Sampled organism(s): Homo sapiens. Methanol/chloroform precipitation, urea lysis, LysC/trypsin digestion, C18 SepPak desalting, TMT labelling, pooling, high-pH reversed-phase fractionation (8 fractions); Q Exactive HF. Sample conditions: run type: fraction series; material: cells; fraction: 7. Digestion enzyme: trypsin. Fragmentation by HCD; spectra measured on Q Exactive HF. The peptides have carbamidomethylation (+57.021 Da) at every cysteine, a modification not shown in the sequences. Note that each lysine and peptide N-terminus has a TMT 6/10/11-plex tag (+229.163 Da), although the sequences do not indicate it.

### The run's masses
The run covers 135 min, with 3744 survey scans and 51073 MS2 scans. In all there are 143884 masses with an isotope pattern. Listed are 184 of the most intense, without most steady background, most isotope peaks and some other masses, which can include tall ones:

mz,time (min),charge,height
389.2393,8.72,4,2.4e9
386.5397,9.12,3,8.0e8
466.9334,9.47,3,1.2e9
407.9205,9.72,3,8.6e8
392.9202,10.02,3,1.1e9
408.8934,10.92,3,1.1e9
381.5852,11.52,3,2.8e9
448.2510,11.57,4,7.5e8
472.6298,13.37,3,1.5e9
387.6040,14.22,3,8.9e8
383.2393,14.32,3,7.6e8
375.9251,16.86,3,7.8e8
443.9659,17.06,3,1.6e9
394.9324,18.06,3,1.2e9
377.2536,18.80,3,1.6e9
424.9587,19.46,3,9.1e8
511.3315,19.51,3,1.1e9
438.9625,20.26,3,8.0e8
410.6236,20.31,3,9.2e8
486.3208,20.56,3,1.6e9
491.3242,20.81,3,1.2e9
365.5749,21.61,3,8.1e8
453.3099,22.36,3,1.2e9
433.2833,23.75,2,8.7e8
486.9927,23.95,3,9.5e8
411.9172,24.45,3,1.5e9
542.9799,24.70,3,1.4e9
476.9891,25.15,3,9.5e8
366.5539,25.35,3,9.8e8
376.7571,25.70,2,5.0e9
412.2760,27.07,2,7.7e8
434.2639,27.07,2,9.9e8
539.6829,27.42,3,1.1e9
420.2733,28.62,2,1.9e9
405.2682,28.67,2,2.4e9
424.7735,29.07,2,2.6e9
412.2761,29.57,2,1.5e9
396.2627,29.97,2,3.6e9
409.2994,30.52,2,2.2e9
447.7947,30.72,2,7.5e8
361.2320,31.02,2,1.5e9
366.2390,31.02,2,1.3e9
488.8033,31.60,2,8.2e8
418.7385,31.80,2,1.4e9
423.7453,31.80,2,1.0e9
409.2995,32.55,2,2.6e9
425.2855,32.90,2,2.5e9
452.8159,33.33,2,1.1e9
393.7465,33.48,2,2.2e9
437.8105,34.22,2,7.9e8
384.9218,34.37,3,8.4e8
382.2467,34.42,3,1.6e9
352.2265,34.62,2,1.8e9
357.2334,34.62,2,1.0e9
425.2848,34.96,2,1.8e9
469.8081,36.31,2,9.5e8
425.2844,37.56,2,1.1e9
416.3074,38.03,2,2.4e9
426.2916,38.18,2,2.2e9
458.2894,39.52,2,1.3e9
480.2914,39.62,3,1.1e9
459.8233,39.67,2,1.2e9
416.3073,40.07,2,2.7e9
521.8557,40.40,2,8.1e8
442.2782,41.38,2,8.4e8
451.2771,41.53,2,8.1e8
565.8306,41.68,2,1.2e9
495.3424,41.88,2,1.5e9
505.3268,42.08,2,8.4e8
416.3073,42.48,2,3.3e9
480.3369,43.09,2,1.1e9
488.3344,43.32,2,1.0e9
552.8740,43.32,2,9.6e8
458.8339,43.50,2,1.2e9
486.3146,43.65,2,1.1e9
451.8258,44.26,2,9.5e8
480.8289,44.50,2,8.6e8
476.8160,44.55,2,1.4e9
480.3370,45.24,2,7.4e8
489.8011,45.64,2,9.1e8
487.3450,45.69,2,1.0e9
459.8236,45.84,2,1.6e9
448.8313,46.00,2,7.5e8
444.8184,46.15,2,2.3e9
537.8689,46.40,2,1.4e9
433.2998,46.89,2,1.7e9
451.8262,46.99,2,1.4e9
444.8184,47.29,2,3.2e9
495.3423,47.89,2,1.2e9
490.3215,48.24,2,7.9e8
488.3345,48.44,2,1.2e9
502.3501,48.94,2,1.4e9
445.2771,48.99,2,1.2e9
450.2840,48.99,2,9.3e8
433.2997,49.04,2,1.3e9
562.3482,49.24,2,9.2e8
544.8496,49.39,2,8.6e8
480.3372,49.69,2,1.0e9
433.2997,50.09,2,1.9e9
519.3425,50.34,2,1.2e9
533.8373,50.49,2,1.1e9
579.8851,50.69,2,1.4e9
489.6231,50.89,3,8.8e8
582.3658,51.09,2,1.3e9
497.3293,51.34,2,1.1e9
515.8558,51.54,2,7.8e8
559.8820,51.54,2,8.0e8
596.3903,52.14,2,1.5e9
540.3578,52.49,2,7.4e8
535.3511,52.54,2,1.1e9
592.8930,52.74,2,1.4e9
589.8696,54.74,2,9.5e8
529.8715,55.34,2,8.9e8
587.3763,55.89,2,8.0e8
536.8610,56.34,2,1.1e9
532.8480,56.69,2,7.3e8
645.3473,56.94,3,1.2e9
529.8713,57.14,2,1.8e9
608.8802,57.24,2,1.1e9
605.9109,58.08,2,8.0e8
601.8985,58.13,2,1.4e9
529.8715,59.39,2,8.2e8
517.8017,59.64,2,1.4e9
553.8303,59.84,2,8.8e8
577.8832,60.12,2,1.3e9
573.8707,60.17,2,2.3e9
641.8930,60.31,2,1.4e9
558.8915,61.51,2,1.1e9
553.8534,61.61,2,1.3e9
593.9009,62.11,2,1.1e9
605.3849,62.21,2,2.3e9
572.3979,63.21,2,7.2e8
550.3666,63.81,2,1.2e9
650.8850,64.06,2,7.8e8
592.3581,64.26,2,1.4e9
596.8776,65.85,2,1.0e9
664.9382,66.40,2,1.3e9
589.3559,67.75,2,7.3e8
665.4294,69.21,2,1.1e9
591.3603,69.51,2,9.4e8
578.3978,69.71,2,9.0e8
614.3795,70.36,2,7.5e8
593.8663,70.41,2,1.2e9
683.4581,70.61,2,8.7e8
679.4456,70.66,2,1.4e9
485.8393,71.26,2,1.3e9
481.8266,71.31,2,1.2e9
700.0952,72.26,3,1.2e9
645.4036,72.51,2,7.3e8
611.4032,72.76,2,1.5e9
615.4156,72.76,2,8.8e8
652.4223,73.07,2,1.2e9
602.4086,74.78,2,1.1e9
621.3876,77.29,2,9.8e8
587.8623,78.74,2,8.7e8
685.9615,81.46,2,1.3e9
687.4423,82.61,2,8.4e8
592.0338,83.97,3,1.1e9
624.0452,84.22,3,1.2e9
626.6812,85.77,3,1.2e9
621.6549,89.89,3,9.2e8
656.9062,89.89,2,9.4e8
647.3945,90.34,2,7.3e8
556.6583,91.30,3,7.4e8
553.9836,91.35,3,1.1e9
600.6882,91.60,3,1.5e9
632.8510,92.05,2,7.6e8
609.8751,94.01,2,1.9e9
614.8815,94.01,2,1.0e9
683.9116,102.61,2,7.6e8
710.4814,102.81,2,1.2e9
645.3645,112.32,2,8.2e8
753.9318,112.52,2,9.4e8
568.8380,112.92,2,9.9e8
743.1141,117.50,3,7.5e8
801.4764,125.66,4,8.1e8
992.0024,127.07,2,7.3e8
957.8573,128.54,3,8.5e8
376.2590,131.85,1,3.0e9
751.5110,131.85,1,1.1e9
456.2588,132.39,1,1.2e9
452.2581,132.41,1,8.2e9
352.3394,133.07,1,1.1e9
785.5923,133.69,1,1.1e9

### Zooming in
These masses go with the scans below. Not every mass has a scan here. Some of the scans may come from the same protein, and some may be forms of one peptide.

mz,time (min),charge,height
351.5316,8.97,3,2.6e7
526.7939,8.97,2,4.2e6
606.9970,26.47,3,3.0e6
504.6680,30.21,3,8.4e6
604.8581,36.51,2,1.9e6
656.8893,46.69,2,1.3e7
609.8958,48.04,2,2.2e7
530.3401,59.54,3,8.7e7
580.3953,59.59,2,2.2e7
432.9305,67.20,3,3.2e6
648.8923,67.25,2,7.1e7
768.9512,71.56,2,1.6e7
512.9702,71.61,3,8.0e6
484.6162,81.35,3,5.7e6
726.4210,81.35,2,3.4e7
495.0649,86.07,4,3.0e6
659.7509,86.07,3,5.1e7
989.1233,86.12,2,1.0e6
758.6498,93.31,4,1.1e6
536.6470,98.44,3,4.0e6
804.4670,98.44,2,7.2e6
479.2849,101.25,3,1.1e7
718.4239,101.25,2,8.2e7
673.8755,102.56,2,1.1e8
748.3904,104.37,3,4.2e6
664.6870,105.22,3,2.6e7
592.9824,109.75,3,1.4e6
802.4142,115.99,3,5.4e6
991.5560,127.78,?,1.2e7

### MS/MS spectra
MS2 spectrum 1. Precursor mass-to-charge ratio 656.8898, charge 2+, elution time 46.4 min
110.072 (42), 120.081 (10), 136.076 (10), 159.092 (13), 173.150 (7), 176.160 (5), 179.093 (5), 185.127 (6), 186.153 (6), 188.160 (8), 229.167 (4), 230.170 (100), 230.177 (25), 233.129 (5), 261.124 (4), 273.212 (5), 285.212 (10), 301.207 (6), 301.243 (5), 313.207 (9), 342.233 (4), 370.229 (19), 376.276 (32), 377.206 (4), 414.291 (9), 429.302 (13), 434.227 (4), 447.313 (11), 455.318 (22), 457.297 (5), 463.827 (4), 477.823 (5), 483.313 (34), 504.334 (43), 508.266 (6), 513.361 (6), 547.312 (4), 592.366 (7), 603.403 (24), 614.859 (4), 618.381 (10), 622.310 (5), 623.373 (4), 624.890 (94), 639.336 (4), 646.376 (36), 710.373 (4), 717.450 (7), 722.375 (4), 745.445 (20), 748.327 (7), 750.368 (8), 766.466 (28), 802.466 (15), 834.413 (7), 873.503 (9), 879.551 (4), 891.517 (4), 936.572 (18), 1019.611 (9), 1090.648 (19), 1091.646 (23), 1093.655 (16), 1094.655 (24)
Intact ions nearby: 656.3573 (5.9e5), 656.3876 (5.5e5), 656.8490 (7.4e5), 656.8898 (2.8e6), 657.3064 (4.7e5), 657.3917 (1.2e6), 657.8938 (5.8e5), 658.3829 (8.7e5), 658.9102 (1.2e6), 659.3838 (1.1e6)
Shortlist:
1. M[Oxidation]GIYVGAK | 0.99
Assigned peaks: 136.076 is imm(Y) | 230.170 is tag ion | 370.229 is b2-CH4SO | 376.276 is y1 | 377.206 is b1 | 429.302 is y2-H2O | 434.227 is b2 | 447.313 is y2 | 483.313 is b3-CH4SO | 504.334 is y3 | 547.312 is b3 | 603.403 is y4 | 624.890 is precursor-CH4SO^2 | 646.376 is b4-CH4SO | 710.373 is b4 | 745.445 is b5-CH4SO | 766.466 is y5 | 802.466 is b6-CH4SO | 873.503 is b7-CH4SO | 879.551 is y6 | 936.572 is y7

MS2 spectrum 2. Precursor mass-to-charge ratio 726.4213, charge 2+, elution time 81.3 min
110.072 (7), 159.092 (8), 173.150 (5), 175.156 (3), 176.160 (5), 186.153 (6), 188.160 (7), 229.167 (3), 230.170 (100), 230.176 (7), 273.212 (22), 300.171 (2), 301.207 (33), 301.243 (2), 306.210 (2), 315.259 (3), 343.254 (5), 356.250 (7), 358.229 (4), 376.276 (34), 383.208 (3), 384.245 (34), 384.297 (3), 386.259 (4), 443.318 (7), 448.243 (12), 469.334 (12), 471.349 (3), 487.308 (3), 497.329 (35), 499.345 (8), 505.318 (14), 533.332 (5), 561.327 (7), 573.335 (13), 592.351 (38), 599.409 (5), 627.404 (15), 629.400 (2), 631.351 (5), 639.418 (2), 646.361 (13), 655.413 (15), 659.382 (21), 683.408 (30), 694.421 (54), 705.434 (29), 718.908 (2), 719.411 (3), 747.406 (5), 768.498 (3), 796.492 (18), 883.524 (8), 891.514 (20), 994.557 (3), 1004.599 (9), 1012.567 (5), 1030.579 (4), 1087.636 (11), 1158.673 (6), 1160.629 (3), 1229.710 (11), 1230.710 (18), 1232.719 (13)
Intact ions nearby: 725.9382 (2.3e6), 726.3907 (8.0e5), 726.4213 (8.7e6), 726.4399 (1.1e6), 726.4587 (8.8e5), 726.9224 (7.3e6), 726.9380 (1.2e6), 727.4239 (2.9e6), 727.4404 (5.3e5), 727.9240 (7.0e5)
Shortlist:
1. AM[Oxidation]LWLSEK | 0.99
Assigned peaks: 159.092 is imm(W) | 230.170 is tag ion | 273.212 is a1 | 301.207 is b1 | 376.276 is y1 | 384.245 is b2-CH4SO | 448.243 is b2 | 487.308 is y2-H2O | 497.329 is b3-CH4SO | 505.318 is y2 | 533.332 is a3 | 561.327 is b3 | 592.351 is y3 | 683.408 is b4-CH4SO | 694.421 is precursor-CH4SO^2 | 705.434 is y4 | 719.411 is a4 | 747.406 is b4 | 796.492 is b5-CH4SO | 883.524 is b6-CH4SO | 891.514 is y5 | 1004.599 is y6 | 1012.567 is b7-CH4SO | 1087.636 is y7-CH4SO

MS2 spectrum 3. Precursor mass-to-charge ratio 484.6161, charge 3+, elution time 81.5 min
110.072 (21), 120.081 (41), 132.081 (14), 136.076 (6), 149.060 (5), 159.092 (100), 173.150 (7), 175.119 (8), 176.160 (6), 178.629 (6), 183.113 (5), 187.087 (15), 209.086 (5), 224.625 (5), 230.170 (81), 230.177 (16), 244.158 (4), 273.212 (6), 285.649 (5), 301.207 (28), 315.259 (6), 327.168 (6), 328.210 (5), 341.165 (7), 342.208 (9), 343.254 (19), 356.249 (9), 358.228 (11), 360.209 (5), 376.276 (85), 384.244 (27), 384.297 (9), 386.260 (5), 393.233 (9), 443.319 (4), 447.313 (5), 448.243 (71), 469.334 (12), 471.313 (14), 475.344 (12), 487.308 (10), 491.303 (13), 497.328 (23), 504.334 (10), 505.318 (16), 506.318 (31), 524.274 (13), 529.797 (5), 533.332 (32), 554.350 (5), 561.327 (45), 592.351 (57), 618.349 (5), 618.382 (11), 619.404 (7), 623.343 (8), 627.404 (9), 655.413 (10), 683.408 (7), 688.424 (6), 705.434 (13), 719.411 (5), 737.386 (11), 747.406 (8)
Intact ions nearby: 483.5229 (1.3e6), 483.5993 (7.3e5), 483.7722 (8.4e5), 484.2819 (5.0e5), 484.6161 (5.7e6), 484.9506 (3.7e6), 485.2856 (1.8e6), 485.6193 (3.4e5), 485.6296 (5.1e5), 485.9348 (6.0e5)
The same neutral mass as scan 2, at another charge and at about the same time. The peaks in common include scan 2's b1, b2, b3, b4, y1, y2, y3 and y4.
Shortlist:
1. AM[Oxidation]LWLSEK | 0.99
Assigned peaks: 159.092 is imm(W) | 230.170 is tag ion | 244.158 is y2-H2O^2 | 273.212 is a1 | 301.207 is b1 | 376.276 is y1 | 384.244 is b2-CH4SO | 448.243 is b2 | 487.308 is y2-H2O | 497.328 is b3-CH4SO | 505.318 is y2 | 533.332 is a3 | 561.327 is b3 | 592.351 is y3 | 683.408 is b4-CH4SO | 705.434 is y4 | 719.411 is a4 | 747.406 is b4

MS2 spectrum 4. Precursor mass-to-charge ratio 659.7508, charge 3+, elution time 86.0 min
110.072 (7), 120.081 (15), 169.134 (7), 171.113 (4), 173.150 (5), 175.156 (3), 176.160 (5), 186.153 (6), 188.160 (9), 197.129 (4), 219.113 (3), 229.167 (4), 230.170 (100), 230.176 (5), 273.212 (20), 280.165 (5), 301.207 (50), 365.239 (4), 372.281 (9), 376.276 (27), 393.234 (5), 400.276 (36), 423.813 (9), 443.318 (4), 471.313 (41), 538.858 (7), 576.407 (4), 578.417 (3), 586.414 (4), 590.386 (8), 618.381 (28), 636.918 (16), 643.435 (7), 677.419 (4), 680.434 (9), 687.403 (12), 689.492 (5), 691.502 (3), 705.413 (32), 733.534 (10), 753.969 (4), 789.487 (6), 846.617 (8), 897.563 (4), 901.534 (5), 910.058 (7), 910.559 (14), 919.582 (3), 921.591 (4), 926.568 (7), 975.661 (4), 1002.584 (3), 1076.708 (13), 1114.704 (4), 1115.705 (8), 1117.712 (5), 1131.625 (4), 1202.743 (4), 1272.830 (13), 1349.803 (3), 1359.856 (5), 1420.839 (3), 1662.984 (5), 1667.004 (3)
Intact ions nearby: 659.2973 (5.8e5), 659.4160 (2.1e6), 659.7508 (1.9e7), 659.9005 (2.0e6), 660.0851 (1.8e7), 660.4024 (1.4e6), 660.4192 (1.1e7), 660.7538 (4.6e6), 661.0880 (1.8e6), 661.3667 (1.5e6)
Shortlist:
1. AVAFSPVTELKK | 0.99
Assigned peaks: 120.081 is imm(F) | 169.134 is int(PV-CO) | 171.113 is int(VA) | 197.129 is int(PV) | 219.113 is int(AF) | 230.170 is tag ion | 273.212 is a1 | 301.207 is b1 | 372.281 is a2 | 376.276 is y1 | 400.276 is b2 | 423.813 is y3^2 | 443.318 is a3 | 471.313 is b3 | 538.858 is y5^2 | 590.386 is a4 | 618.381 is b4 | 636.918 is y7^2 | 677.419 is a5 | 680.434 is y8^2 | 687.403 is b5-H2O | 705.413 is b5 | 733.534 is y2 | 753.969 is y9^2 | 789.487 is y10^2 | 846.617 is y3 | 897.563 is int(PVTELK) | 901.534 is b7 | 975.661 is y4 | 1002.584 is b8 | 1076.708 is y5 | 1131.625 is b9 | 1272.830 is y7 | 1359.856 is y8

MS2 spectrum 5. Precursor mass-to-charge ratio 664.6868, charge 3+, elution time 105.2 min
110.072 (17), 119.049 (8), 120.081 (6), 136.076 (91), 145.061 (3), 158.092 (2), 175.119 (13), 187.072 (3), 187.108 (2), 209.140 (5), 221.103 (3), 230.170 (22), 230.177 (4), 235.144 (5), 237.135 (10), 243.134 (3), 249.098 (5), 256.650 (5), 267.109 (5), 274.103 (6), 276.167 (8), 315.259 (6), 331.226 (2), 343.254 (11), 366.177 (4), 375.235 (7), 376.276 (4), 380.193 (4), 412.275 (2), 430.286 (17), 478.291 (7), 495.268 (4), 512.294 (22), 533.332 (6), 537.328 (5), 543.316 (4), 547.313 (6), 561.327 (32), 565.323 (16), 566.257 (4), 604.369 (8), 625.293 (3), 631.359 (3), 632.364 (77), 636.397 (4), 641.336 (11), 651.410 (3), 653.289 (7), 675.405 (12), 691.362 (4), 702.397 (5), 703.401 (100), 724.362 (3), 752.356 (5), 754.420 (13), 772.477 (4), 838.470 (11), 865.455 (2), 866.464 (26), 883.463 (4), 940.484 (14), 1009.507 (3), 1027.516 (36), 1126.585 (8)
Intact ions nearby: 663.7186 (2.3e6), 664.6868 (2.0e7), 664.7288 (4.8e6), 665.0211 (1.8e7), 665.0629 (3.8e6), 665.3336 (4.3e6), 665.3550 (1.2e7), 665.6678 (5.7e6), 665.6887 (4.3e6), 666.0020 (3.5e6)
Shortlist:
1. ISMAAYVSGELEHVTR | 0.99
Assigned peaks: 110.072 is imm(H) | 136.076 is imm(Y) | 145.061 is int(SG) | 158.092 is y1-NH3 | 175.119 is y1 | 187.072 is int(GE) | 187.108 is int(VS) | 209.140 is int(HV-CO) | 230.170 is tag ion | 237.135 is int(HV) | 243.134 is int(EL) | 249.098 is int(EH-H2O) | 256.650 is y4^2 | 267.109 is int(EH) | 274.103 is int(SGE) | 276.167 is y2 | 315.259 is a1 | 343.254 is b1 | 366.177 is int(EHV) | 375.235 is y3 | 380.193 is int(LEH) | 412.275 is b2-H2O | 430.286 is b2 | 495.268 is y4-NH3 | 512.294 is y4 | 533.332 is a3 | 543.316 is b3-H2O | 561.327 is b3 | 604.369 is a4 | 632.364 is b4 | 641.336 is y5 | 675.405 is a5 | 703.401 is b5 | 754.420 is y6 | 838.470 is a6 | 865.455 is y7-H2O | 866.464 is b6 | 883.463 is y7 | 940.484 is y8 | 1009.507 is y9-H2O | 1027.516 is y9 | 1126.585 is y10

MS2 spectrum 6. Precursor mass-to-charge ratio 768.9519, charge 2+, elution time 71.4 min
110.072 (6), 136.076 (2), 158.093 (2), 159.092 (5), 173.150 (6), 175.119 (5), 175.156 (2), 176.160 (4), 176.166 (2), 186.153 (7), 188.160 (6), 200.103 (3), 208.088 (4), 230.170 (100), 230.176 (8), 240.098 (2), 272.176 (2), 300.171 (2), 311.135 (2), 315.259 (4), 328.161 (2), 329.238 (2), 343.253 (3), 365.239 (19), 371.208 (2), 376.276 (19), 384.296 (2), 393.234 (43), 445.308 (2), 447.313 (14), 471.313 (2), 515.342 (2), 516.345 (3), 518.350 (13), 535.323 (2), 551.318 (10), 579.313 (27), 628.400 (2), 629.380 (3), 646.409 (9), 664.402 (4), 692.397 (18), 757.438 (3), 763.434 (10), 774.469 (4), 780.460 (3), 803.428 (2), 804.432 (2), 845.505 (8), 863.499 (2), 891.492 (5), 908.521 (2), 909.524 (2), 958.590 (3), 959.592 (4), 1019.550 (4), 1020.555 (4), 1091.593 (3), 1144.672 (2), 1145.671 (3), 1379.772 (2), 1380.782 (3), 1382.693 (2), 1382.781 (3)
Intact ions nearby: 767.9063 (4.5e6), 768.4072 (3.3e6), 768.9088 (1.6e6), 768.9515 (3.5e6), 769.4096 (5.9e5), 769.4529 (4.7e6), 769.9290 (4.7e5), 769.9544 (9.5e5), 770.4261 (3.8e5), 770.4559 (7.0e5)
Shortlist:
1. YWLAQQAAK | 0.99
Assigned peaks: 136.076 is imm(Y) | 159.092 is imm(W) | 200.103 is int(AQ) | 230.170 is tag ion | 272.176 is int(WL-CO) | 300.171 is int(WL) | 328.161 is int(AQQ) | 365.239 is a1 | 371.208 is int(WLA) | 376.276 is y1 | 393.234 is b1 | 447.313 is y2 | 518.350 is y3 | 551.318 is a2 | 579.313 is b2 | 628.400 is y4-H2O | 629.380 is y4-NH3 | 646.409 is y4 | 664.402 is a3 | 692.397 is b3 | 757.438 is y5-NH3 | 763.434 is b4 | 774.469 is y5 | 845.505 is y6 | 863.499 is a5 | 891.492 is b5 | 958.590 is y7 | 959.592 is y7+i | 1019.550 is b6 | 1020.555 is b6+i | 1144.672 is y8

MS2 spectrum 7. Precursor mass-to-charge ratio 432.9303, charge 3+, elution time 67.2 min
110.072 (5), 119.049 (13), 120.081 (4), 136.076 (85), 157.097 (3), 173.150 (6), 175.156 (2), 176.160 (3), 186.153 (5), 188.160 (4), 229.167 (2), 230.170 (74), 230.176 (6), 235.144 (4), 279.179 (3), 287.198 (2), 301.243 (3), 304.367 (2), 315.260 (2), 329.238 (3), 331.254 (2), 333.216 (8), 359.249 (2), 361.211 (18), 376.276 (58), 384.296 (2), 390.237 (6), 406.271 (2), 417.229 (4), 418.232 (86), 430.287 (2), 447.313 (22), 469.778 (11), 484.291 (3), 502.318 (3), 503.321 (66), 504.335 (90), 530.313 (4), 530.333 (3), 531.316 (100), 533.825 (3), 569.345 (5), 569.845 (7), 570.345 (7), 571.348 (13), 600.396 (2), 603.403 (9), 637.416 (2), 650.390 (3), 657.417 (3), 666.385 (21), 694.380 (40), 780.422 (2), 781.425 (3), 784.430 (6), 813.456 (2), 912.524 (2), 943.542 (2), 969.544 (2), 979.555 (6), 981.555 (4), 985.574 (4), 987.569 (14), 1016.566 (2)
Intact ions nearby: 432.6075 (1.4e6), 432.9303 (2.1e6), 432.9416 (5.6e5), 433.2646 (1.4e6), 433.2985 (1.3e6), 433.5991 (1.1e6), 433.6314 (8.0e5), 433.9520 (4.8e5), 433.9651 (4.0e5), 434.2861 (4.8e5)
Relative to scan 1, the neutral mass is about 16.00 Da lighter. The peaks in common include scan 1's y1, y2, y3 and y4. Moved by the same mass: that scan's b1 to 361.211, b2 to 418.232, b3 to 531.316, b4 to 694.380.
Shortlist:
1. MGIYVGAK | 0.99
Assigned peaks: 136.076 is imm(Y) | 157.097 is int(VG) | 230.170 is tag ion | 333.216 is a1 | 359.249 is y1-NH3 | 361.211 is b1 | 376.276 is y1 | 390.237 is a2 | 418.232 is b2 | 430.287 is y2-NH3 | 447.313 is y2 | 503.321 is a3 | 504.335 is y3 | 531.316 is b3 | 603.403 is y4 | 666.385 is a4 | 694.380 is b4

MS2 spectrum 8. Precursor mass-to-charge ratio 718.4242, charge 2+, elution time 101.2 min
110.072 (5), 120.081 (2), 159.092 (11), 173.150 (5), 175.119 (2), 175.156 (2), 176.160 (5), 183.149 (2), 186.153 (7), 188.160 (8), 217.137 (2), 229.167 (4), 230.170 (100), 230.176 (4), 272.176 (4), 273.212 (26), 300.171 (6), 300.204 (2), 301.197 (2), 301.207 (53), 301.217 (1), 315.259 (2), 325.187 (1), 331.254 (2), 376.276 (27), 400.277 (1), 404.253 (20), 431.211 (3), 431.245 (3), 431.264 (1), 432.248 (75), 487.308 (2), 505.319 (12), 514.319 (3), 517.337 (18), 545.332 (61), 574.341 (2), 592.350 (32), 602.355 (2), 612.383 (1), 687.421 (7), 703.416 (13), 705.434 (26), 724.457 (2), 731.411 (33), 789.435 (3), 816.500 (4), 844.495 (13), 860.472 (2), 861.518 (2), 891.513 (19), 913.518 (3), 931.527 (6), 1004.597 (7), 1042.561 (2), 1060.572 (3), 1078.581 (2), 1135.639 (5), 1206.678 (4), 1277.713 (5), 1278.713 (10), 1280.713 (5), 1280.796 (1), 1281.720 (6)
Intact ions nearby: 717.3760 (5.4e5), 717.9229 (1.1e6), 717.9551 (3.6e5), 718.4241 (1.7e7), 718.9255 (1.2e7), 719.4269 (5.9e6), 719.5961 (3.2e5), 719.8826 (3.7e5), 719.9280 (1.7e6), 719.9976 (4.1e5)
Against scan 3, the neutral mass is about 15.99 Da lighter. Recurring here: that scan's b1, y1, y2, y3 and y4. Moved by the same mass: scan 3's b2 to 432.248, b3 to 545.332, b4 to 731.411.
Shortlist:
1. AMLWLSEK | 0.99
Assigned peaks: 159.092 is imm(W) | 230.170 is tag ion | 272.176 is int(LW-CO) | 273.212 is a1 | 300.171 is int(LW) | 301.207 is b1 | 376.276 is y1 | 404.253 is a2 | 431.211 is int(MLW) | 432.248 is b2 | 487.308 is y2-H2O | 505.319 is y2 | 517.337 is a3 | 545.332 is b3 | 574.341 is y3-H2O | 592.350 is y3 | 687.421 is y4-H2O | 703.416 is a4 | 705.434 is y4 | 731.411 is b4 | 816.500 is a5 | 844.495 is b5 | 891.513 is y5 | 913.518 is b6-H2O | 931.527 is b6 | 1004.597 is y6 | 1042.561 is b7-H2O | 1060.572 is b7 | 1135.639 is y7

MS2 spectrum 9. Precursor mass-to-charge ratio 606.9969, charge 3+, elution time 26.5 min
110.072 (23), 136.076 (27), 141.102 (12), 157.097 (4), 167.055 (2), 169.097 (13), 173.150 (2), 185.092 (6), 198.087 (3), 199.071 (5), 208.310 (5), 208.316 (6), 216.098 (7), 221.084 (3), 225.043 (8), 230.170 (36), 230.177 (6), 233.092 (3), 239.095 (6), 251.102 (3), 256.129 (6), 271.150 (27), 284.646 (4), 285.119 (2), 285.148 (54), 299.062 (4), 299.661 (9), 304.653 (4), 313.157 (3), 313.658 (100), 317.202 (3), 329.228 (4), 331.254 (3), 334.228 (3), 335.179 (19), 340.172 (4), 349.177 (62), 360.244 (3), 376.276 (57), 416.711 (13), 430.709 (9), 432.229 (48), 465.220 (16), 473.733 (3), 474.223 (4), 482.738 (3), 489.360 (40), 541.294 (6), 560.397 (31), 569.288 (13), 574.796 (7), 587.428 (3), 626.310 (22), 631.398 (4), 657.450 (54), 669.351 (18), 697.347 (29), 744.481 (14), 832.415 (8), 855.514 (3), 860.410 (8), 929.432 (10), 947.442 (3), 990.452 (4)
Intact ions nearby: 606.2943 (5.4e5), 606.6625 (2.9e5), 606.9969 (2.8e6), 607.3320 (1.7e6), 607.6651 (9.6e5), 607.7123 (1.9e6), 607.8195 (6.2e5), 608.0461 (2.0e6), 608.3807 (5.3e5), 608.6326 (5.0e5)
Shortlist:
1. SDHGAYSQSPAIK | 0.99
Assigned peaks: 110.072 is imm(H) | 136.076 is imm(Y) | 141.102 is int(PA-CO) | 157.097 is int(SP-CO) | 169.097 is int(PA) | 185.092 is int(SP) | 198.087 is int(SQ-H2O) | 216.098 is int(SQ) | 230.170 is tag ion | 233.092 is int(YS-H2O) | 251.102 is int(YS) | 256.129 is int(SPA) | 285.148 is b3^2 | 304.653 is b4-H2O^2 | 313.658 is b4^2 | 317.202 is b1 | 329.228 is y4^2 | 340.172 is b5-H2O^2 | 349.177 is b5^2 | 376.276 is y1 | 430.709 is b6^2 | 432.229 is b2 | 465.220 is b7-H2O^2 | 474.223 is b7^2 | 489.360 is y2 | 541.294 is a3 | 560.397 is y3 | 569.288 is b3 | 626.310 is b4 | 657.450 is y4 | 669.351 is a5 | 697.347 is b5 | 744.481 is y5 | 832.415 is a6 | 855.514 is y6-NH3 | 860.410 is b6 | 929.432 is b7-H2O | 947.442 is b7

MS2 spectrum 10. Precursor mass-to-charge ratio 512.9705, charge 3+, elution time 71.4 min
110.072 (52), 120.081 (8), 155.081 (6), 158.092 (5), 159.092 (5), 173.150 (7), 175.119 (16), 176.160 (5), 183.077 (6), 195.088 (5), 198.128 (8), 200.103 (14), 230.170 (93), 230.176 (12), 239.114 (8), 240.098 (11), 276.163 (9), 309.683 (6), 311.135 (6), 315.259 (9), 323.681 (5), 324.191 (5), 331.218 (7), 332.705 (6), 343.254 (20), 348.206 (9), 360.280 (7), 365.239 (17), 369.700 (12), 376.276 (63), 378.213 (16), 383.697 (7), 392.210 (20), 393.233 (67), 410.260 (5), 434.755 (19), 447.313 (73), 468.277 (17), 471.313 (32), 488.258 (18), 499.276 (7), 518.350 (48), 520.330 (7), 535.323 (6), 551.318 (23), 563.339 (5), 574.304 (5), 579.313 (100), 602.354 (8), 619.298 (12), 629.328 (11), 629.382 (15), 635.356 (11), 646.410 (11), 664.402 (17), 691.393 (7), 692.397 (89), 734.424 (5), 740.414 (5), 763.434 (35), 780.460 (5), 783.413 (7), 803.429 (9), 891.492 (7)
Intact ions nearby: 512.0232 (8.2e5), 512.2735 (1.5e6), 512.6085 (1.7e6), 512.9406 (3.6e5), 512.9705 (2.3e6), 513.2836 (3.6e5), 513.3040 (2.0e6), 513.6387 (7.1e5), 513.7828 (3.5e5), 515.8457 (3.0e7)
Same neutral mass as scan 6, in a different charge state and at about the same time. Shared peaks include scan 6's b2, b3, b4, b5, y1, y2, y3 and y4.
Shortlist:
1. YWLAQQAAK | 0.99
Assigned peaks: 159.092 is imm(W) | 200.103 is int(AQ) | 230.170 is tag ion | 365.239 is a1 | 376.276 is y1 | 393.233 is b1 | 447.313 is y2 | 518.350 is y3 | 551.318 is a2 | 579.313 is b2 | 629.382 is y4-NH3 | 646.410 is y4 | 664.402 is a3 | 692.397 is b3 | 763.434 is b4 | 891.492 is b5

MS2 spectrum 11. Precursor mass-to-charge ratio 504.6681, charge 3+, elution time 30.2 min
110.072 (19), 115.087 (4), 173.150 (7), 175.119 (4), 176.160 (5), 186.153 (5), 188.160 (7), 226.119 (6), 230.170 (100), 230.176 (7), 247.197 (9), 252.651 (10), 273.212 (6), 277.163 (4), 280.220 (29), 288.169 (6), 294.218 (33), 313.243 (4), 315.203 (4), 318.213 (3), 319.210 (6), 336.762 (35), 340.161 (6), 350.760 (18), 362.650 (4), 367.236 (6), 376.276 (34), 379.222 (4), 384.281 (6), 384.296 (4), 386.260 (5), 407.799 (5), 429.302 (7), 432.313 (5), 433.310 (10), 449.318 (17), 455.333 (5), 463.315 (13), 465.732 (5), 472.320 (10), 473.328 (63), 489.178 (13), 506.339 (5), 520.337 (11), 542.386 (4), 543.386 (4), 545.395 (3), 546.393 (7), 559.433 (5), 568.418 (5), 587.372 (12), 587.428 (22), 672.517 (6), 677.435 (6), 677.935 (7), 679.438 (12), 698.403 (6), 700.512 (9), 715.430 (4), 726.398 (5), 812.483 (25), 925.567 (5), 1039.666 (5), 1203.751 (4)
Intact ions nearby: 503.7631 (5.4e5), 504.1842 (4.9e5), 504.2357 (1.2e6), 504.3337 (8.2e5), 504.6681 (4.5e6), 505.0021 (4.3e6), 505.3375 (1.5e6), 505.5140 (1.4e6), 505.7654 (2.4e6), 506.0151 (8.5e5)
Shortlist:
1. KLPQNPK | 0.99
Assigned peaks: 230.170 is tag ion | 294.218 is b1^2 | 340.161 is int(PQN) | 350.760 is b2^2 | 376.276 is y1 | 463.315 is b4^2 | 473.328 is y2 | 520.337 is b5^2 | 559.433 is a1 | 587.372 is y3 | 587.428 is b1 | 672.517 is a2 | 698.403 is y4-NH3 | 700.512 is b2 | 715.430 is y4 | 812.483 is y5 | 925.567 is y6 | 1039.666 is b5

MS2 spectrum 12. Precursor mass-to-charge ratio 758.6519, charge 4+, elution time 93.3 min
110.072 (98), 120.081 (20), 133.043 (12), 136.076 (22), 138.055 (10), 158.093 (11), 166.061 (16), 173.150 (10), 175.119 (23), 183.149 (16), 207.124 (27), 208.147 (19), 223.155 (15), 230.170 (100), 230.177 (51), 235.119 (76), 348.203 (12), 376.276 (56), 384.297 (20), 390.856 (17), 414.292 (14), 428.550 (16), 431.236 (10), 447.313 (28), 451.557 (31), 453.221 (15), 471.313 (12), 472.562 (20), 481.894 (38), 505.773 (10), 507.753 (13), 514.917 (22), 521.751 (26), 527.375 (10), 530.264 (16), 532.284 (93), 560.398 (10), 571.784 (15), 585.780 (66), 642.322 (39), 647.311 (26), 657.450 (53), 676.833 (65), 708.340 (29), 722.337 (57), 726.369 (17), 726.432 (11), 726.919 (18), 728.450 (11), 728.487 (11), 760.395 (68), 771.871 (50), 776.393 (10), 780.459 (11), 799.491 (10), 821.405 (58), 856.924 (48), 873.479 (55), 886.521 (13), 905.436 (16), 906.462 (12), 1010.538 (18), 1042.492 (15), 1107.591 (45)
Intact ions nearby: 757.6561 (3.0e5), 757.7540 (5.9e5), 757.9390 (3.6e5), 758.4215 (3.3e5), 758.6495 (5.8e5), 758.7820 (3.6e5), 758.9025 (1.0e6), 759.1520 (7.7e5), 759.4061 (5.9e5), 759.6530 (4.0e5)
Shortlist:
1. RTCEEHQLCVVAVLPHILDTGAAGR | 0.99
Assigned peaks: 110.072 is imm(H) | 133.043 is imm(C(cam)) | 158.093 is y1-NH3 | 175.119 is y1 | 207.124 is int(PH-CO) | 230.170 is tag ion | 235.119 is int(PH) | 348.203 is int(LPH) | 390.856 is b7^3 | 428.550 is b8^3 | 431.236 is y5 | 453.221 is b5^2 | 481.894 is b9^3 | 505.773 is y10^2 | 514.917 is b10^3 | 521.751 is b6^2 | 532.284 is y6 | 585.780 is b7^2 | 642.322 is b8^2 | 647.311 is y7 | 722.337 is b9^2 | 760.395 is y8 | 771.871 is b10^2 | 776.393 is b4 | 821.405 is b11^2 | 856.924 is b12^2 | 873.479 is y9 | 905.436 is b5 | 906.462 is b13^2 | 1010.538 is y10 | 1042.492 is b6 | 1107.591 is y11

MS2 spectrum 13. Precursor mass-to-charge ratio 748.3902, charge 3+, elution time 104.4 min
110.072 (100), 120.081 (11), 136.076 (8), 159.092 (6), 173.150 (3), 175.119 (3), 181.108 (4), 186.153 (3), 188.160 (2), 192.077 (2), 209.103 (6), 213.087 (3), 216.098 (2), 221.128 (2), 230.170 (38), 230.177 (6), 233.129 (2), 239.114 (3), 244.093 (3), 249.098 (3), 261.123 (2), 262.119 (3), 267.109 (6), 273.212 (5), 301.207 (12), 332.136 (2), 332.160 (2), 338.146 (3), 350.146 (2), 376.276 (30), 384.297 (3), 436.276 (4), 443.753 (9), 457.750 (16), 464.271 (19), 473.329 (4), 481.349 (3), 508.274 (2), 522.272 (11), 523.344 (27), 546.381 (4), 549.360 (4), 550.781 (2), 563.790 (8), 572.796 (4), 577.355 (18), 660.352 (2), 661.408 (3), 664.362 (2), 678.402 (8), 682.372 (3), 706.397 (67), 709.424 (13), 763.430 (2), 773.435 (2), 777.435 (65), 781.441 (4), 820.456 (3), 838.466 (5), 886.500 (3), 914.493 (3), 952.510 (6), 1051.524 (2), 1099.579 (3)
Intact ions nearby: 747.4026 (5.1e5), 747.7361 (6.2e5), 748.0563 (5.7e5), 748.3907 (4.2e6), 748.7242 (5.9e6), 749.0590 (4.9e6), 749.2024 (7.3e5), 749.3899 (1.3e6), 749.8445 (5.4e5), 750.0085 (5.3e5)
Shortlist:
1. AYLEAHETFNEWFK | 0.99
Assigned peaks: 110.072 is imm(H) | 120.081 is imm(F) | 136.076 is imm(Y) | 159.092 is imm(W) | 181.108 is int(AH-CO) | 209.103 is int(AH) | 216.098 is int(NE-CO) | 230.170 is tag ion | 239.114 is int(HE-CO) | 244.093 is int(NE) | 249.098 is int(HE-H2O) | 262.119 is int(FN) | 267.109 is int(HE) | 273.212 is a1 | 301.207 is b1 | 338.146 is int(EAH) | 376.276 is y1 | 436.276 is a2 | 457.750 is b6^2 | 464.271 is b2 | 522.272 is b7^2 | 523.344 is y2 | 549.360 is a3 | 563.790 is b8-H2O^2 | 572.796 is b8^2 | 577.355 is b3 | 678.402 is a4 | 706.397 is b4 | 709.424 is y3 | 777.435 is b5 | 820.456 is y4-H2O | 838.466 is y4 | 886.500 is a6 | 914.493 is b6 | 952.510 is y5 | 1099.579 is y6

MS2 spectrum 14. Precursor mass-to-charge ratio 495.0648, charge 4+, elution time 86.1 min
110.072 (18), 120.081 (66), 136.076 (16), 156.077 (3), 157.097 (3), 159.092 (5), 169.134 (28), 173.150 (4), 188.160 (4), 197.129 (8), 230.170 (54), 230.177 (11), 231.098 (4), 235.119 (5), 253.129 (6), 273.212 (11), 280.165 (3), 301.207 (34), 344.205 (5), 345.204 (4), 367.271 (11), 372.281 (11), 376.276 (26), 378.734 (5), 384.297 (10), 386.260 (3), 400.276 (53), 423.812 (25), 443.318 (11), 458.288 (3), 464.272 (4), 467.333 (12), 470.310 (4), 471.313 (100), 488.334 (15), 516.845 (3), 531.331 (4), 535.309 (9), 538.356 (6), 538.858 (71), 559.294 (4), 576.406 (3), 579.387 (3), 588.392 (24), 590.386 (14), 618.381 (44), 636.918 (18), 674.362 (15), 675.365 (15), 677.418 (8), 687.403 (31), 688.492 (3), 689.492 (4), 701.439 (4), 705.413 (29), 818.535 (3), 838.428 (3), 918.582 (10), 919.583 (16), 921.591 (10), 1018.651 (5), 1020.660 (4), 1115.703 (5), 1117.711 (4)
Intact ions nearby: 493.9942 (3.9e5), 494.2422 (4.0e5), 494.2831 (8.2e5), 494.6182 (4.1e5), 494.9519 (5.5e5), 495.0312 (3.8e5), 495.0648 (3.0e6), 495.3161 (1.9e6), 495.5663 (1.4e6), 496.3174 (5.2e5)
The same neutral mass as scan 4, at another charge and at about the same time. Shared peaks include scan 4's b2, b3, b4, b5, y1, y3^2, y5^2 and y7^2.
Shortlist:
1. AVAFSPVTELKK | 0.99
Assigned peaks: 120.081 is imm(F) | 169.134 is int(PV-CO) | 197.129 is int(PV) | 230.170 is tag ion | 231.098 is int(TE) | 273.212 is a1 | 301.207 is b1 | 367.271 is y2^2 | 372.281 is a2 | 376.276 is y1 | 400.276 is b2 | 423.812 is y3^2 | 443.318 is a3 | 471.313 is b3 | 488.334 is y4^2 | 538.858 is y5^2 | 579.387 is y6-H2O^2 | 588.392 is y6^2 | 590.386 is a4 | 618.381 is b4 | 636.918 is y7^2 | 677.418 is a5 | 687.403 is b5-H2O | 701.439 is int(TELK) | 705.413 is b5

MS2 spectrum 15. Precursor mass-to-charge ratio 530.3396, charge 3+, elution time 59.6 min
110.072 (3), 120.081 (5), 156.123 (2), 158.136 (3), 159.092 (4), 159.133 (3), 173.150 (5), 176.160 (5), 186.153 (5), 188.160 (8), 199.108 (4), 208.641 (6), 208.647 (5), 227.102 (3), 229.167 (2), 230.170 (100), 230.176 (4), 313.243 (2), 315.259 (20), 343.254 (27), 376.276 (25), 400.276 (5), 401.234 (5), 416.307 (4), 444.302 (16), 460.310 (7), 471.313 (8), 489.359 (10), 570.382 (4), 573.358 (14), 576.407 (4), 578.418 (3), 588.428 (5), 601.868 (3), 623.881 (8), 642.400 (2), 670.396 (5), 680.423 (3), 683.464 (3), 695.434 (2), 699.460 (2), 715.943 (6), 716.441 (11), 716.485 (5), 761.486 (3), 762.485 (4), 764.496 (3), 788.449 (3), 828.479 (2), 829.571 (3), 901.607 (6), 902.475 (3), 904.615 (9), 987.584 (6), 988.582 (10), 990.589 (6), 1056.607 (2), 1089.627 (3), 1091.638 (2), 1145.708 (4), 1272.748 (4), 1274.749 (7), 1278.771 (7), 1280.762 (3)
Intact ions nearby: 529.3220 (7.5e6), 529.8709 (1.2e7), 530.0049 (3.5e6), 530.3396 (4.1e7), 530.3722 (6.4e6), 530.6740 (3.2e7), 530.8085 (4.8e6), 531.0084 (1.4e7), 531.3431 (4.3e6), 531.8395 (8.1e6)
Shortlist:
1. LTPEWKK | 0.90
Assigned peaks: 159.092 is imm(W) | 230.170 is tag ion | 315.259 is a1 | 343.254 is b1 | 376.276 is y1 | 416.307 is a2 | 444.302 is b2 | 460.310 is y3^2 | 573.358 is y5^2 | 623.881 is y6^2 | 642.400 is a4 | 670.396 is b4 | 901.607 is y3-H2O | 1145.708 is y5

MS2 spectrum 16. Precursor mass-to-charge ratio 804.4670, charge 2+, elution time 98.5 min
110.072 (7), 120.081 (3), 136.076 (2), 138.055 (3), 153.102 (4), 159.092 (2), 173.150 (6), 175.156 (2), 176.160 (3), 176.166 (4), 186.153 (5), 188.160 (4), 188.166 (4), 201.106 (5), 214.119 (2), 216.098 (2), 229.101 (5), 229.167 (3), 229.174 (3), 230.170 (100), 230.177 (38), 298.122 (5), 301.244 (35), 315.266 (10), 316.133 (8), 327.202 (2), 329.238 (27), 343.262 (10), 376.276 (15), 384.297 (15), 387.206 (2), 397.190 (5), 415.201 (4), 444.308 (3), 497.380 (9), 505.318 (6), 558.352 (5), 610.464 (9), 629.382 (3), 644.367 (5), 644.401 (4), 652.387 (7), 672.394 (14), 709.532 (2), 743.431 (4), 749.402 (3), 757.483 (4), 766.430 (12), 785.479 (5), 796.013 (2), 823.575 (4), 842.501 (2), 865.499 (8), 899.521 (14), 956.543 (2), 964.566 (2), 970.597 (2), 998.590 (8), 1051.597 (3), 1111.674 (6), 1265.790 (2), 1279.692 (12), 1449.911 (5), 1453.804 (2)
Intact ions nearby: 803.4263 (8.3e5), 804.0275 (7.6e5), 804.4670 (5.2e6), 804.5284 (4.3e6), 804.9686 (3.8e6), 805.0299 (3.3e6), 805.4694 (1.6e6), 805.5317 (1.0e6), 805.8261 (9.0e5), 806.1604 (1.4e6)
Shortlist:
1. VPMSVVNFEK | 0.99
Assigned peaks: 120.081 is imm(F) | 230.170 is tag ion | 298.122 is int(PMS-H2O) | 301.244 is a1 | 316.133 is int(PMS) | 329.238 is b1 | 376.276 is y1 | 415.201 is int(PMSV) | 505.318 is y2 | 644.367 is b4 | 652.387 is y3 | 743.431 is b5 | 749.402 is y4-NH3 | 766.430 is y4 | 842.501 is b6 | 865.499 is y5 | 956.543 is b7 | 964.566 is y6 | 1051.597 is y7 | 1279.692 is y9

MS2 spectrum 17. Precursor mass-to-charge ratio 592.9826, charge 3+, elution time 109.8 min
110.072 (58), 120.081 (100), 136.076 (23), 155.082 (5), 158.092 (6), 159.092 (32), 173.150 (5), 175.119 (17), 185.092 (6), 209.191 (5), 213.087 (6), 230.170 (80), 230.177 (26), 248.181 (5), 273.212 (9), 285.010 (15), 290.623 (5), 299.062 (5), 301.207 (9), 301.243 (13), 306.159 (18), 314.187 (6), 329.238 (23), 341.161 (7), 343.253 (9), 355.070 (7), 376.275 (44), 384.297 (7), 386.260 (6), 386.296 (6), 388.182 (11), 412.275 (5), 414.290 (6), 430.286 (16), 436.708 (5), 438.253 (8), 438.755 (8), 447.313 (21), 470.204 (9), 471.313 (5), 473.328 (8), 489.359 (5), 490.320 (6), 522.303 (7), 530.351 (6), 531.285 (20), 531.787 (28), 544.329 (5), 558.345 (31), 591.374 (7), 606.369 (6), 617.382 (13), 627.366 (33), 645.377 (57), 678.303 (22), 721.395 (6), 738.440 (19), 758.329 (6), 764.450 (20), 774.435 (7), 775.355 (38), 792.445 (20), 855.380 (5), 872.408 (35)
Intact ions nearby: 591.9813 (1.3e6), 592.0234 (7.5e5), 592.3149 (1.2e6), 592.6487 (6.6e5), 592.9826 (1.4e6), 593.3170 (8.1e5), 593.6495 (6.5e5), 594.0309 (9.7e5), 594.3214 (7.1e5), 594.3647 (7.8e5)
Shortlist:
1. VTQSFLPPGWEMR | 0.99
Assigned peaks: 120.081 is imm(F) | 155.082 is int(PG) | 158.092 is y1-NH3 | 159.092 is imm(W) | 175.119 is y1 | 230.170 is tag ion | 301.243 is a1 | 306.159 is y2 | 329.238 is b1 | 341.161 is int(PGW) | 388.182 is y6^2 | 412.275 is b2-H2O | 430.286 is b2 | 436.708 is y7^2 | 470.204 is int(PGWE) | 530.351 is a3 | 558.345 is b3 | 617.382 is a4 | 627.366 is b4-H2O | 645.377 is b4 | 678.303 is y5 | 758.329 is y6-NH3 | 764.450 is a5 | 774.435 is b5-H2O | 775.355 is y6 | 792.445 is b5 | 855.380 is y7-NH3 | 872.408 is y7
Looks chimeric with: LFTFHADICTLPDTEK, 4+, precursor 592.32. Ions: 376.275 is y1 | 490.320 is b2 | 591.374 is b3 | 606.369 is y3 | 721.395 is y4 | 738.440 is b4

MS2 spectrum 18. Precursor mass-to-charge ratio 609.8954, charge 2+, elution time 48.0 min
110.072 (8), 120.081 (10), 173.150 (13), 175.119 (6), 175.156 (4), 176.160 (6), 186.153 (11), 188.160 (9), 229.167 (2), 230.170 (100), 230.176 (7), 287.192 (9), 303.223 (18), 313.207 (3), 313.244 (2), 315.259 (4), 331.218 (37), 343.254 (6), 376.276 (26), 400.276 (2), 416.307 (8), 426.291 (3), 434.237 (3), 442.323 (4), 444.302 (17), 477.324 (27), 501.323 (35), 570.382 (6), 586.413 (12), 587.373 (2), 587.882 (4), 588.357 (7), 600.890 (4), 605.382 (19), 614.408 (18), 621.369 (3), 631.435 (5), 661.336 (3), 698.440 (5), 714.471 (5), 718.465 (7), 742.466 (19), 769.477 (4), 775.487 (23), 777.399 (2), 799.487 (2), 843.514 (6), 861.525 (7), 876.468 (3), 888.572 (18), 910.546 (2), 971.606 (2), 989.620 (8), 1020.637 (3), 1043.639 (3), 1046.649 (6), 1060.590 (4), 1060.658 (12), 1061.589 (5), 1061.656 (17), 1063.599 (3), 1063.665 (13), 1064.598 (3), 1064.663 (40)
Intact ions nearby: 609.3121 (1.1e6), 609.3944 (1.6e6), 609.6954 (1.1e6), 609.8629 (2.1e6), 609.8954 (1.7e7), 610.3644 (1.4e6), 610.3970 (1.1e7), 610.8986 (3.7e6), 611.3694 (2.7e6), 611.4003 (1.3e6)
Shortlist:
1. TLGLQTK | 0.99
Assigned peaks: 230.170 is tag ion | 303.223 is a1 | 331.218 is b1 | 376.276 is y1 | 416.307 is a2 | 426.291 is b2-H2O | 444.302 is b2 | 477.324 is y2 | 501.323 is b3 | 586.413 is a4 | 587.373 is y3-H2O | 588.357 is y3-NH3 | 600.890 is precursor-H2O^2 | 605.382 is y3 | 614.408 is b4 | 714.471 is a5 | 718.465 is y4 | 742.466 is b5 | 775.487 is y5 | 843.514 is b6 | 888.572 is y6
Looks chimeric with: LVQQAFQR, 2+, precursor 609.86. Ions: 175.119 is y1 | 442.323 is b2 | 570.382 is b3 | 698.440 is b4 | 769.477 is b5 | 777.399 is y6 | 876.468 is y7

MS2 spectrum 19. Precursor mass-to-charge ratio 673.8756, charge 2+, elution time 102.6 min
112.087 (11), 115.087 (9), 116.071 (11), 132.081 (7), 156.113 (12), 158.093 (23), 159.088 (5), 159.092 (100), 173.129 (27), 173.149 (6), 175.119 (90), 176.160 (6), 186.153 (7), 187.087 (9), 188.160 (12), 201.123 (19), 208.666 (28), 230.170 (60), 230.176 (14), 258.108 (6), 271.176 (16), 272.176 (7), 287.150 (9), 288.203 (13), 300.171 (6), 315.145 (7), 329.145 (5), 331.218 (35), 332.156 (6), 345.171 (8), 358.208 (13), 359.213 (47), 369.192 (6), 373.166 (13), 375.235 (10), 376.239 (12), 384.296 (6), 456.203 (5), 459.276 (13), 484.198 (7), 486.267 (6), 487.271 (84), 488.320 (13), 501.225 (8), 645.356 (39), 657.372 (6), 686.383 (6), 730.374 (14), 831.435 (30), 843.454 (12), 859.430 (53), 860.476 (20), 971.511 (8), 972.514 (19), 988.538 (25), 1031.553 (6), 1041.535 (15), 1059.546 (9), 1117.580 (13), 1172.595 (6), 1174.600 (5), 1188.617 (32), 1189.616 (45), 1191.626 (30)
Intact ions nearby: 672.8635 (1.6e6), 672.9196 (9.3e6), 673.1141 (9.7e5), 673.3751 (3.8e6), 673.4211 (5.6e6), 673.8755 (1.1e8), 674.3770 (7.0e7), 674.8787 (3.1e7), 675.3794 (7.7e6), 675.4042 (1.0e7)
Shortlist:
1. EQWWLSLR | 0.99
Assigned peaks: 112.087 is imm(R-NH3) | 158.093 is y1-NH3 | 159.092 is imm(W) | 173.129 is int(LS-CO) | 175.119 is y1 | 201.123 is int(LS) | 230.170 is tag ion | 271.176 is y2-NH3 | 272.176 is int(WL-CO) | 287.150 is int(QW-CO) | 288.203 is y2 | 300.171 is int(WL) | 315.145 is int(QW) | 331.218 is a1 | 345.171 is int(WW-CO) | 358.208 is y3-NH3 | 359.213 is b1 | 373.166 is int(WW) | 375.235 is y3 | 459.276 is a2 | 487.271 is b2 | 488.320 is y4 | 501.225 is int(QWW) | 645.356 is a3 | 657.372 is y5-NH3 | 831.435 is a4 | 843.454 is y6-NH3 | 859.430 is b4 | 860.476 is y6 | 971.511 is y7-NH3 | 972.514 is b5 | 988.538 is y7 | 1031.553 is a6 | 1041.535 is b6-H2O | 1059.546 is b6

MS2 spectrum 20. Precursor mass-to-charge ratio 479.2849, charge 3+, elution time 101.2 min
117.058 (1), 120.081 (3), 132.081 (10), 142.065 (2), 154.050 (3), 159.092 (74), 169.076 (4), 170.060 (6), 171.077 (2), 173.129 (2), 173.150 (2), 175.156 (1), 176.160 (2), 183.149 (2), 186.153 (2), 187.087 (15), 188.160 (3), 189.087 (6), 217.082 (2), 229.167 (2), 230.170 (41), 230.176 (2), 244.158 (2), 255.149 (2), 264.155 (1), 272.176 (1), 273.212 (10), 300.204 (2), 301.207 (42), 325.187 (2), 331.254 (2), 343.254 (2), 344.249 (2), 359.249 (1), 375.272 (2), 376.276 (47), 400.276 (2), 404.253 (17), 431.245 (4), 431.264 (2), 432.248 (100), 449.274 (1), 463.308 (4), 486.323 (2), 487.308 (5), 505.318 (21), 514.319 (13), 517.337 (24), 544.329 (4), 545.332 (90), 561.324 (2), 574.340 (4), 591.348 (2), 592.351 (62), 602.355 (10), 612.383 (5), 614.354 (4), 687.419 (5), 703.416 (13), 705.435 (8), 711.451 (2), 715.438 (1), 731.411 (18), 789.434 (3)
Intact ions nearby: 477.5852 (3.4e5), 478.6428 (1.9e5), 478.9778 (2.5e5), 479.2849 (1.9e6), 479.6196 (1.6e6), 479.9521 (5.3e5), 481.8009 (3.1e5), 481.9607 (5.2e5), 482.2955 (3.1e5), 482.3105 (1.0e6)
The same neutral mass as scan 8, in a different charge state and at about the same time. The peaks in common include that scan's b1, b2, b3, b4, y1, y2, y3 and y4.
Shortlist:
1. AMLWLSEK | 0.99
Assigned peaks: 159.092 is imm(W) | 189.087 is int(SE-CO) | 217.082 is int(SE) | 230.170 is tag ion | 244.158 is y2-H2O^2 | 273.212 is a1 | 301.207 is b1 | 359.249 is y1-NH3 | 376.276 is y1 | 404.253 is a2 | 432.248 is b2 | 487.308 is y2-H2O | 505.318 is y2 | 517.337 is a3 | 545.332 is b3 | 574.340 is y3-H2O | 592.351 is y3 | 687.419 is y4-H2O | 703.416 is a4 | 705.435 is y4 | 731.411 is b4

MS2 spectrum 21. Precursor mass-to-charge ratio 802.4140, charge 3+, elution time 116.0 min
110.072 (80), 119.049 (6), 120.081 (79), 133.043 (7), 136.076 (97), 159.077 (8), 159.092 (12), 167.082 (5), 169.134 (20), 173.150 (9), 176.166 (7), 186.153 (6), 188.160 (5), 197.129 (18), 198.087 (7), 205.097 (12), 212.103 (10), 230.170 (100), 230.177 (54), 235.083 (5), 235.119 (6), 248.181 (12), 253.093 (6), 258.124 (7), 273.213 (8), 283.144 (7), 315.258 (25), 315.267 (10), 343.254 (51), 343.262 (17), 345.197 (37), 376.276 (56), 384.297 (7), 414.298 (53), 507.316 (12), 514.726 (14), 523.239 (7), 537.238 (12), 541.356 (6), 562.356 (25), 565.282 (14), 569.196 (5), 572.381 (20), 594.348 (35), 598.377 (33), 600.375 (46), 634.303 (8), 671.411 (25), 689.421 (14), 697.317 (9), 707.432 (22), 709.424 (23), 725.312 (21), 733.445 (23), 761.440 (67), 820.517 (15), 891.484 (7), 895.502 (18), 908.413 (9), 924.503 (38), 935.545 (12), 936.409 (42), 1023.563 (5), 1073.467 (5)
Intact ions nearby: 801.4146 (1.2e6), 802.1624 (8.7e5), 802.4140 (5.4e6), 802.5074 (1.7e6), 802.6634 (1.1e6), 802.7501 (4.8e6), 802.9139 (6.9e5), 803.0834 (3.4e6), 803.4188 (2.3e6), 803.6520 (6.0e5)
Shortlist:
1. N[Deamidated]GYCPNHPVIQWFWK | 0.99
Assigned peaks: 110.072 is imm(H) | 120.081 is imm(F) | 133.043 is imm(C(cam)) | 136.076 is imm(Y) | 159.092 is imm(W) | 230.170 is tag ion | 345.197 is b1 | 376.276 is y1 | 537.238 is b7^2 | 562.356 is y2 | 565.282 is b3 | 697.317 is a4 | 709.424 is y3 | 725.312 is b4 | 895.502 is y4 | 908.413 is a6 | 936.409 is b6 | 1023.563 is y5 | 1073.467 is b7

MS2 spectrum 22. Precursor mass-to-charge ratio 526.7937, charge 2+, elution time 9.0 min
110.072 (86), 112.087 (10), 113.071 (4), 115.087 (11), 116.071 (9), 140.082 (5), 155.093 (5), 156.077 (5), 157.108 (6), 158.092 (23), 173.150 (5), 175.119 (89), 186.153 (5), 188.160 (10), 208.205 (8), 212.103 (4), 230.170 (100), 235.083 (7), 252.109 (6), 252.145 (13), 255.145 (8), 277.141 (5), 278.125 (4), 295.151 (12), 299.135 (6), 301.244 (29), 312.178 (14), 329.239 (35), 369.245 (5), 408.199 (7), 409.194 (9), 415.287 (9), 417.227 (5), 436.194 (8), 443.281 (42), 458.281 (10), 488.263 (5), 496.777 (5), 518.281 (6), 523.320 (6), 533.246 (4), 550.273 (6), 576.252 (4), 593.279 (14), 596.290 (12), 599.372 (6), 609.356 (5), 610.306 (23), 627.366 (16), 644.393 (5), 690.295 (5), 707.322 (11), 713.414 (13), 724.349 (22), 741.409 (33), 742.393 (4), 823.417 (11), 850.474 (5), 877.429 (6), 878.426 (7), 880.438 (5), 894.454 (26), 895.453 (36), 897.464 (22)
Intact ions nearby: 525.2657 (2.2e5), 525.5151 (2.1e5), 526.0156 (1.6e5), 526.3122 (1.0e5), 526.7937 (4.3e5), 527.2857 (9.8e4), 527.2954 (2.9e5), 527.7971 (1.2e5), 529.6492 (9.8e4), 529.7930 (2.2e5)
Shortlist:
1. VNPSNHR | 0.99
Assigned peaks: 110.072 is imm(H) | 112.087 is imm(R-NH3) | 157.108 is y1-H2O | 158.092 is y1-NH3 | 175.119 is y1 | 212.103 is int(NP) | 230.170 is tag ion | 252.109 is int(NH) | 295.151 is y2-NH3 | 299.135 is int(NPS) | 301.244 is a1 | 312.178 is y2 | 329.239 is b1 | 409.194 is y3-NH3 | 415.287 is a2 | 436.194 is int(PSNH) | 443.281 is b2 | 518.281 is precursor-NH3^2 | 593.279 is y5-NH3 | 599.372 is a4 | 609.356 is b4-H2O | 610.306 is y5 | 627.366 is b4 | 707.322 is y6-NH3 | 713.414 is a5 | 724.349 is y6 | 741.409 is b5

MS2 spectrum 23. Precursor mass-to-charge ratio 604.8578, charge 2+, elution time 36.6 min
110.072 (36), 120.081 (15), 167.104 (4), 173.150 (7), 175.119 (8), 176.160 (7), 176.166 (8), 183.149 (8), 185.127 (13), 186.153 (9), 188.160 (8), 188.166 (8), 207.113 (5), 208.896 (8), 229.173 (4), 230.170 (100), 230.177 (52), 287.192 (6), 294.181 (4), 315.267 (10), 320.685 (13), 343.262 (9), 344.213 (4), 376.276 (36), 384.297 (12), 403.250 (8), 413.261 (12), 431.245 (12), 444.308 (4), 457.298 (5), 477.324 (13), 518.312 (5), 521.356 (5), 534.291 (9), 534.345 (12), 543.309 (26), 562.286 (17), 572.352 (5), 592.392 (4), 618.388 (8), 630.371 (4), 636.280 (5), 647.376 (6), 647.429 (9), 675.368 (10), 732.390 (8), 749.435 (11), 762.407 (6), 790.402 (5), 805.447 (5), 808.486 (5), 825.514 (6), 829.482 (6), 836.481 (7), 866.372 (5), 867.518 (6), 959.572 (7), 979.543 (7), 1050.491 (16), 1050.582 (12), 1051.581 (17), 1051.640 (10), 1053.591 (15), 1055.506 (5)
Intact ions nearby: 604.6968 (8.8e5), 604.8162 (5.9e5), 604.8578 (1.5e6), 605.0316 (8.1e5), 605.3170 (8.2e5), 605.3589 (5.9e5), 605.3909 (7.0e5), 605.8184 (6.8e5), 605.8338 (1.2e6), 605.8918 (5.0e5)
Shortlist:
1. GGSMLGTK | 0.99
Assigned peaks: 230.170 is tag ion | 287.192 is b1 | 344.213 is b2 | 376.276 is y1 | 403.250 is a3 | 431.245 is b3 | 477.324 is y2 | 534.291 is a4 | 534.345 is y3 | 562.286 is b4 | 647.376 is a5 | 647.429 is y4 | 675.368 is b5 | 732.390 is b6

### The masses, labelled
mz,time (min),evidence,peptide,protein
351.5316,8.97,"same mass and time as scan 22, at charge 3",VNPSNHR,NEDD4L
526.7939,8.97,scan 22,VNPSNHR,NEDD4L
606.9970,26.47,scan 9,SDHGAYSQSPAIK,DCAF1
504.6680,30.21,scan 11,KLPQNPK,DCAF1
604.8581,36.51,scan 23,GGSMLGTK,PFKL
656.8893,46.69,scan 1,M[Oxidation]GIYVGAK,PFKL (or a close relative)
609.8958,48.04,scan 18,TLGLQTK,NUP107
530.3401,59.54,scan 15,LTPEWKK,PDIA6
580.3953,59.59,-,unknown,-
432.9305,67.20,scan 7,MGIYVGAK,PFKL (or a close relative)
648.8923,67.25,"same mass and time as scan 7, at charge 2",MGIYVGAK,PFKL (or a close relative)
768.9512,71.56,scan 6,YWLAQQAAK,MRPL9
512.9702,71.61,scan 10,YWLAQQAAK,MRPL9
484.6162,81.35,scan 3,AM[Oxidation]LWLSEK,PFKL
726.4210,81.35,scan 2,AM[Oxidation]LWLSEK,PFKL
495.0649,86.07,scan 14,AVAFSPVTELKK,PFKL
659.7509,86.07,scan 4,AVAFSPVTELKK,PFKL
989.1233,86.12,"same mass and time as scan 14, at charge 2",AVAFSPVTELKK,PFKL
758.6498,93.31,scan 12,RTCEEHQLCVVAVLPHILDTGAAGR,PDIA6
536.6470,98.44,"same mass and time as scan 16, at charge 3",VPMSVVNFEK,MRPL9
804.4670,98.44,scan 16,VPMSVVNFEK,MRPL9
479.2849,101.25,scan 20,AMLWLSEK,PFKL
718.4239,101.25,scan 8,AMLWLSEK,PFKL
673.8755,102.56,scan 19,EQWWLSLR,PFKL
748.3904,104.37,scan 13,AYLEAHETFNEWFK,NUP107
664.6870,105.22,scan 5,ISMAAYVSGELEHVTR,PFKL
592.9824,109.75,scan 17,VTQSFLPPGWEMR,NEDD4L
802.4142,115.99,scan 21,N[Deamidated]GYCPNHPVIQWFWK,NEDD4L
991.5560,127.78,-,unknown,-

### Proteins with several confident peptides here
- Scans 1, 2, 3, 4, 5, 7, 8, 14, 19, 20 and 23: 6 peptides of ATP-dependent 6-phosphofructokinase, liver type (PFKL, P17858). These scans cover residues 40-47, 462-469, 682-689, 716-727, 738-745 and 756-771 of its 780 residues. 1 of the peptides could also come from a close relative.
- Scans 6, 10 and 16: 2 peptides of Large ribosomal subunit protein bL9m (MRPL9, Q9BYD2). These scans cover residues 233-242 and 250-258 of its 267 residues.
- Scans 9 and 11: 2 peptides of DDB1- and CUL4-associated factor 1 (DCAF1, Q9Y4B6). These scans cover residues 710-716 and 979-991 of its 1507 residues.
- Scans 12 and 15: 2 peptides of Protein disulfide-isomerase A6 (PDIA6, Q15084). These scans cover residues 61-67 and 289-313 of its 440 residues.
- Scans 13 and 18: 2 peptides of Nuclear pore complex protein Nup107 (NUP107, P57740). These scans cover residues 559-565 and 752-765 of its 925 residues.
- Scans 17, 21 and 22: 3 peptides of E3 ubiquitin-protein ligase NEDD4-like (NEDD4L, Q96PU5). These scans cover residues 82-88, 494-506 and 871-885 of its 975 residues.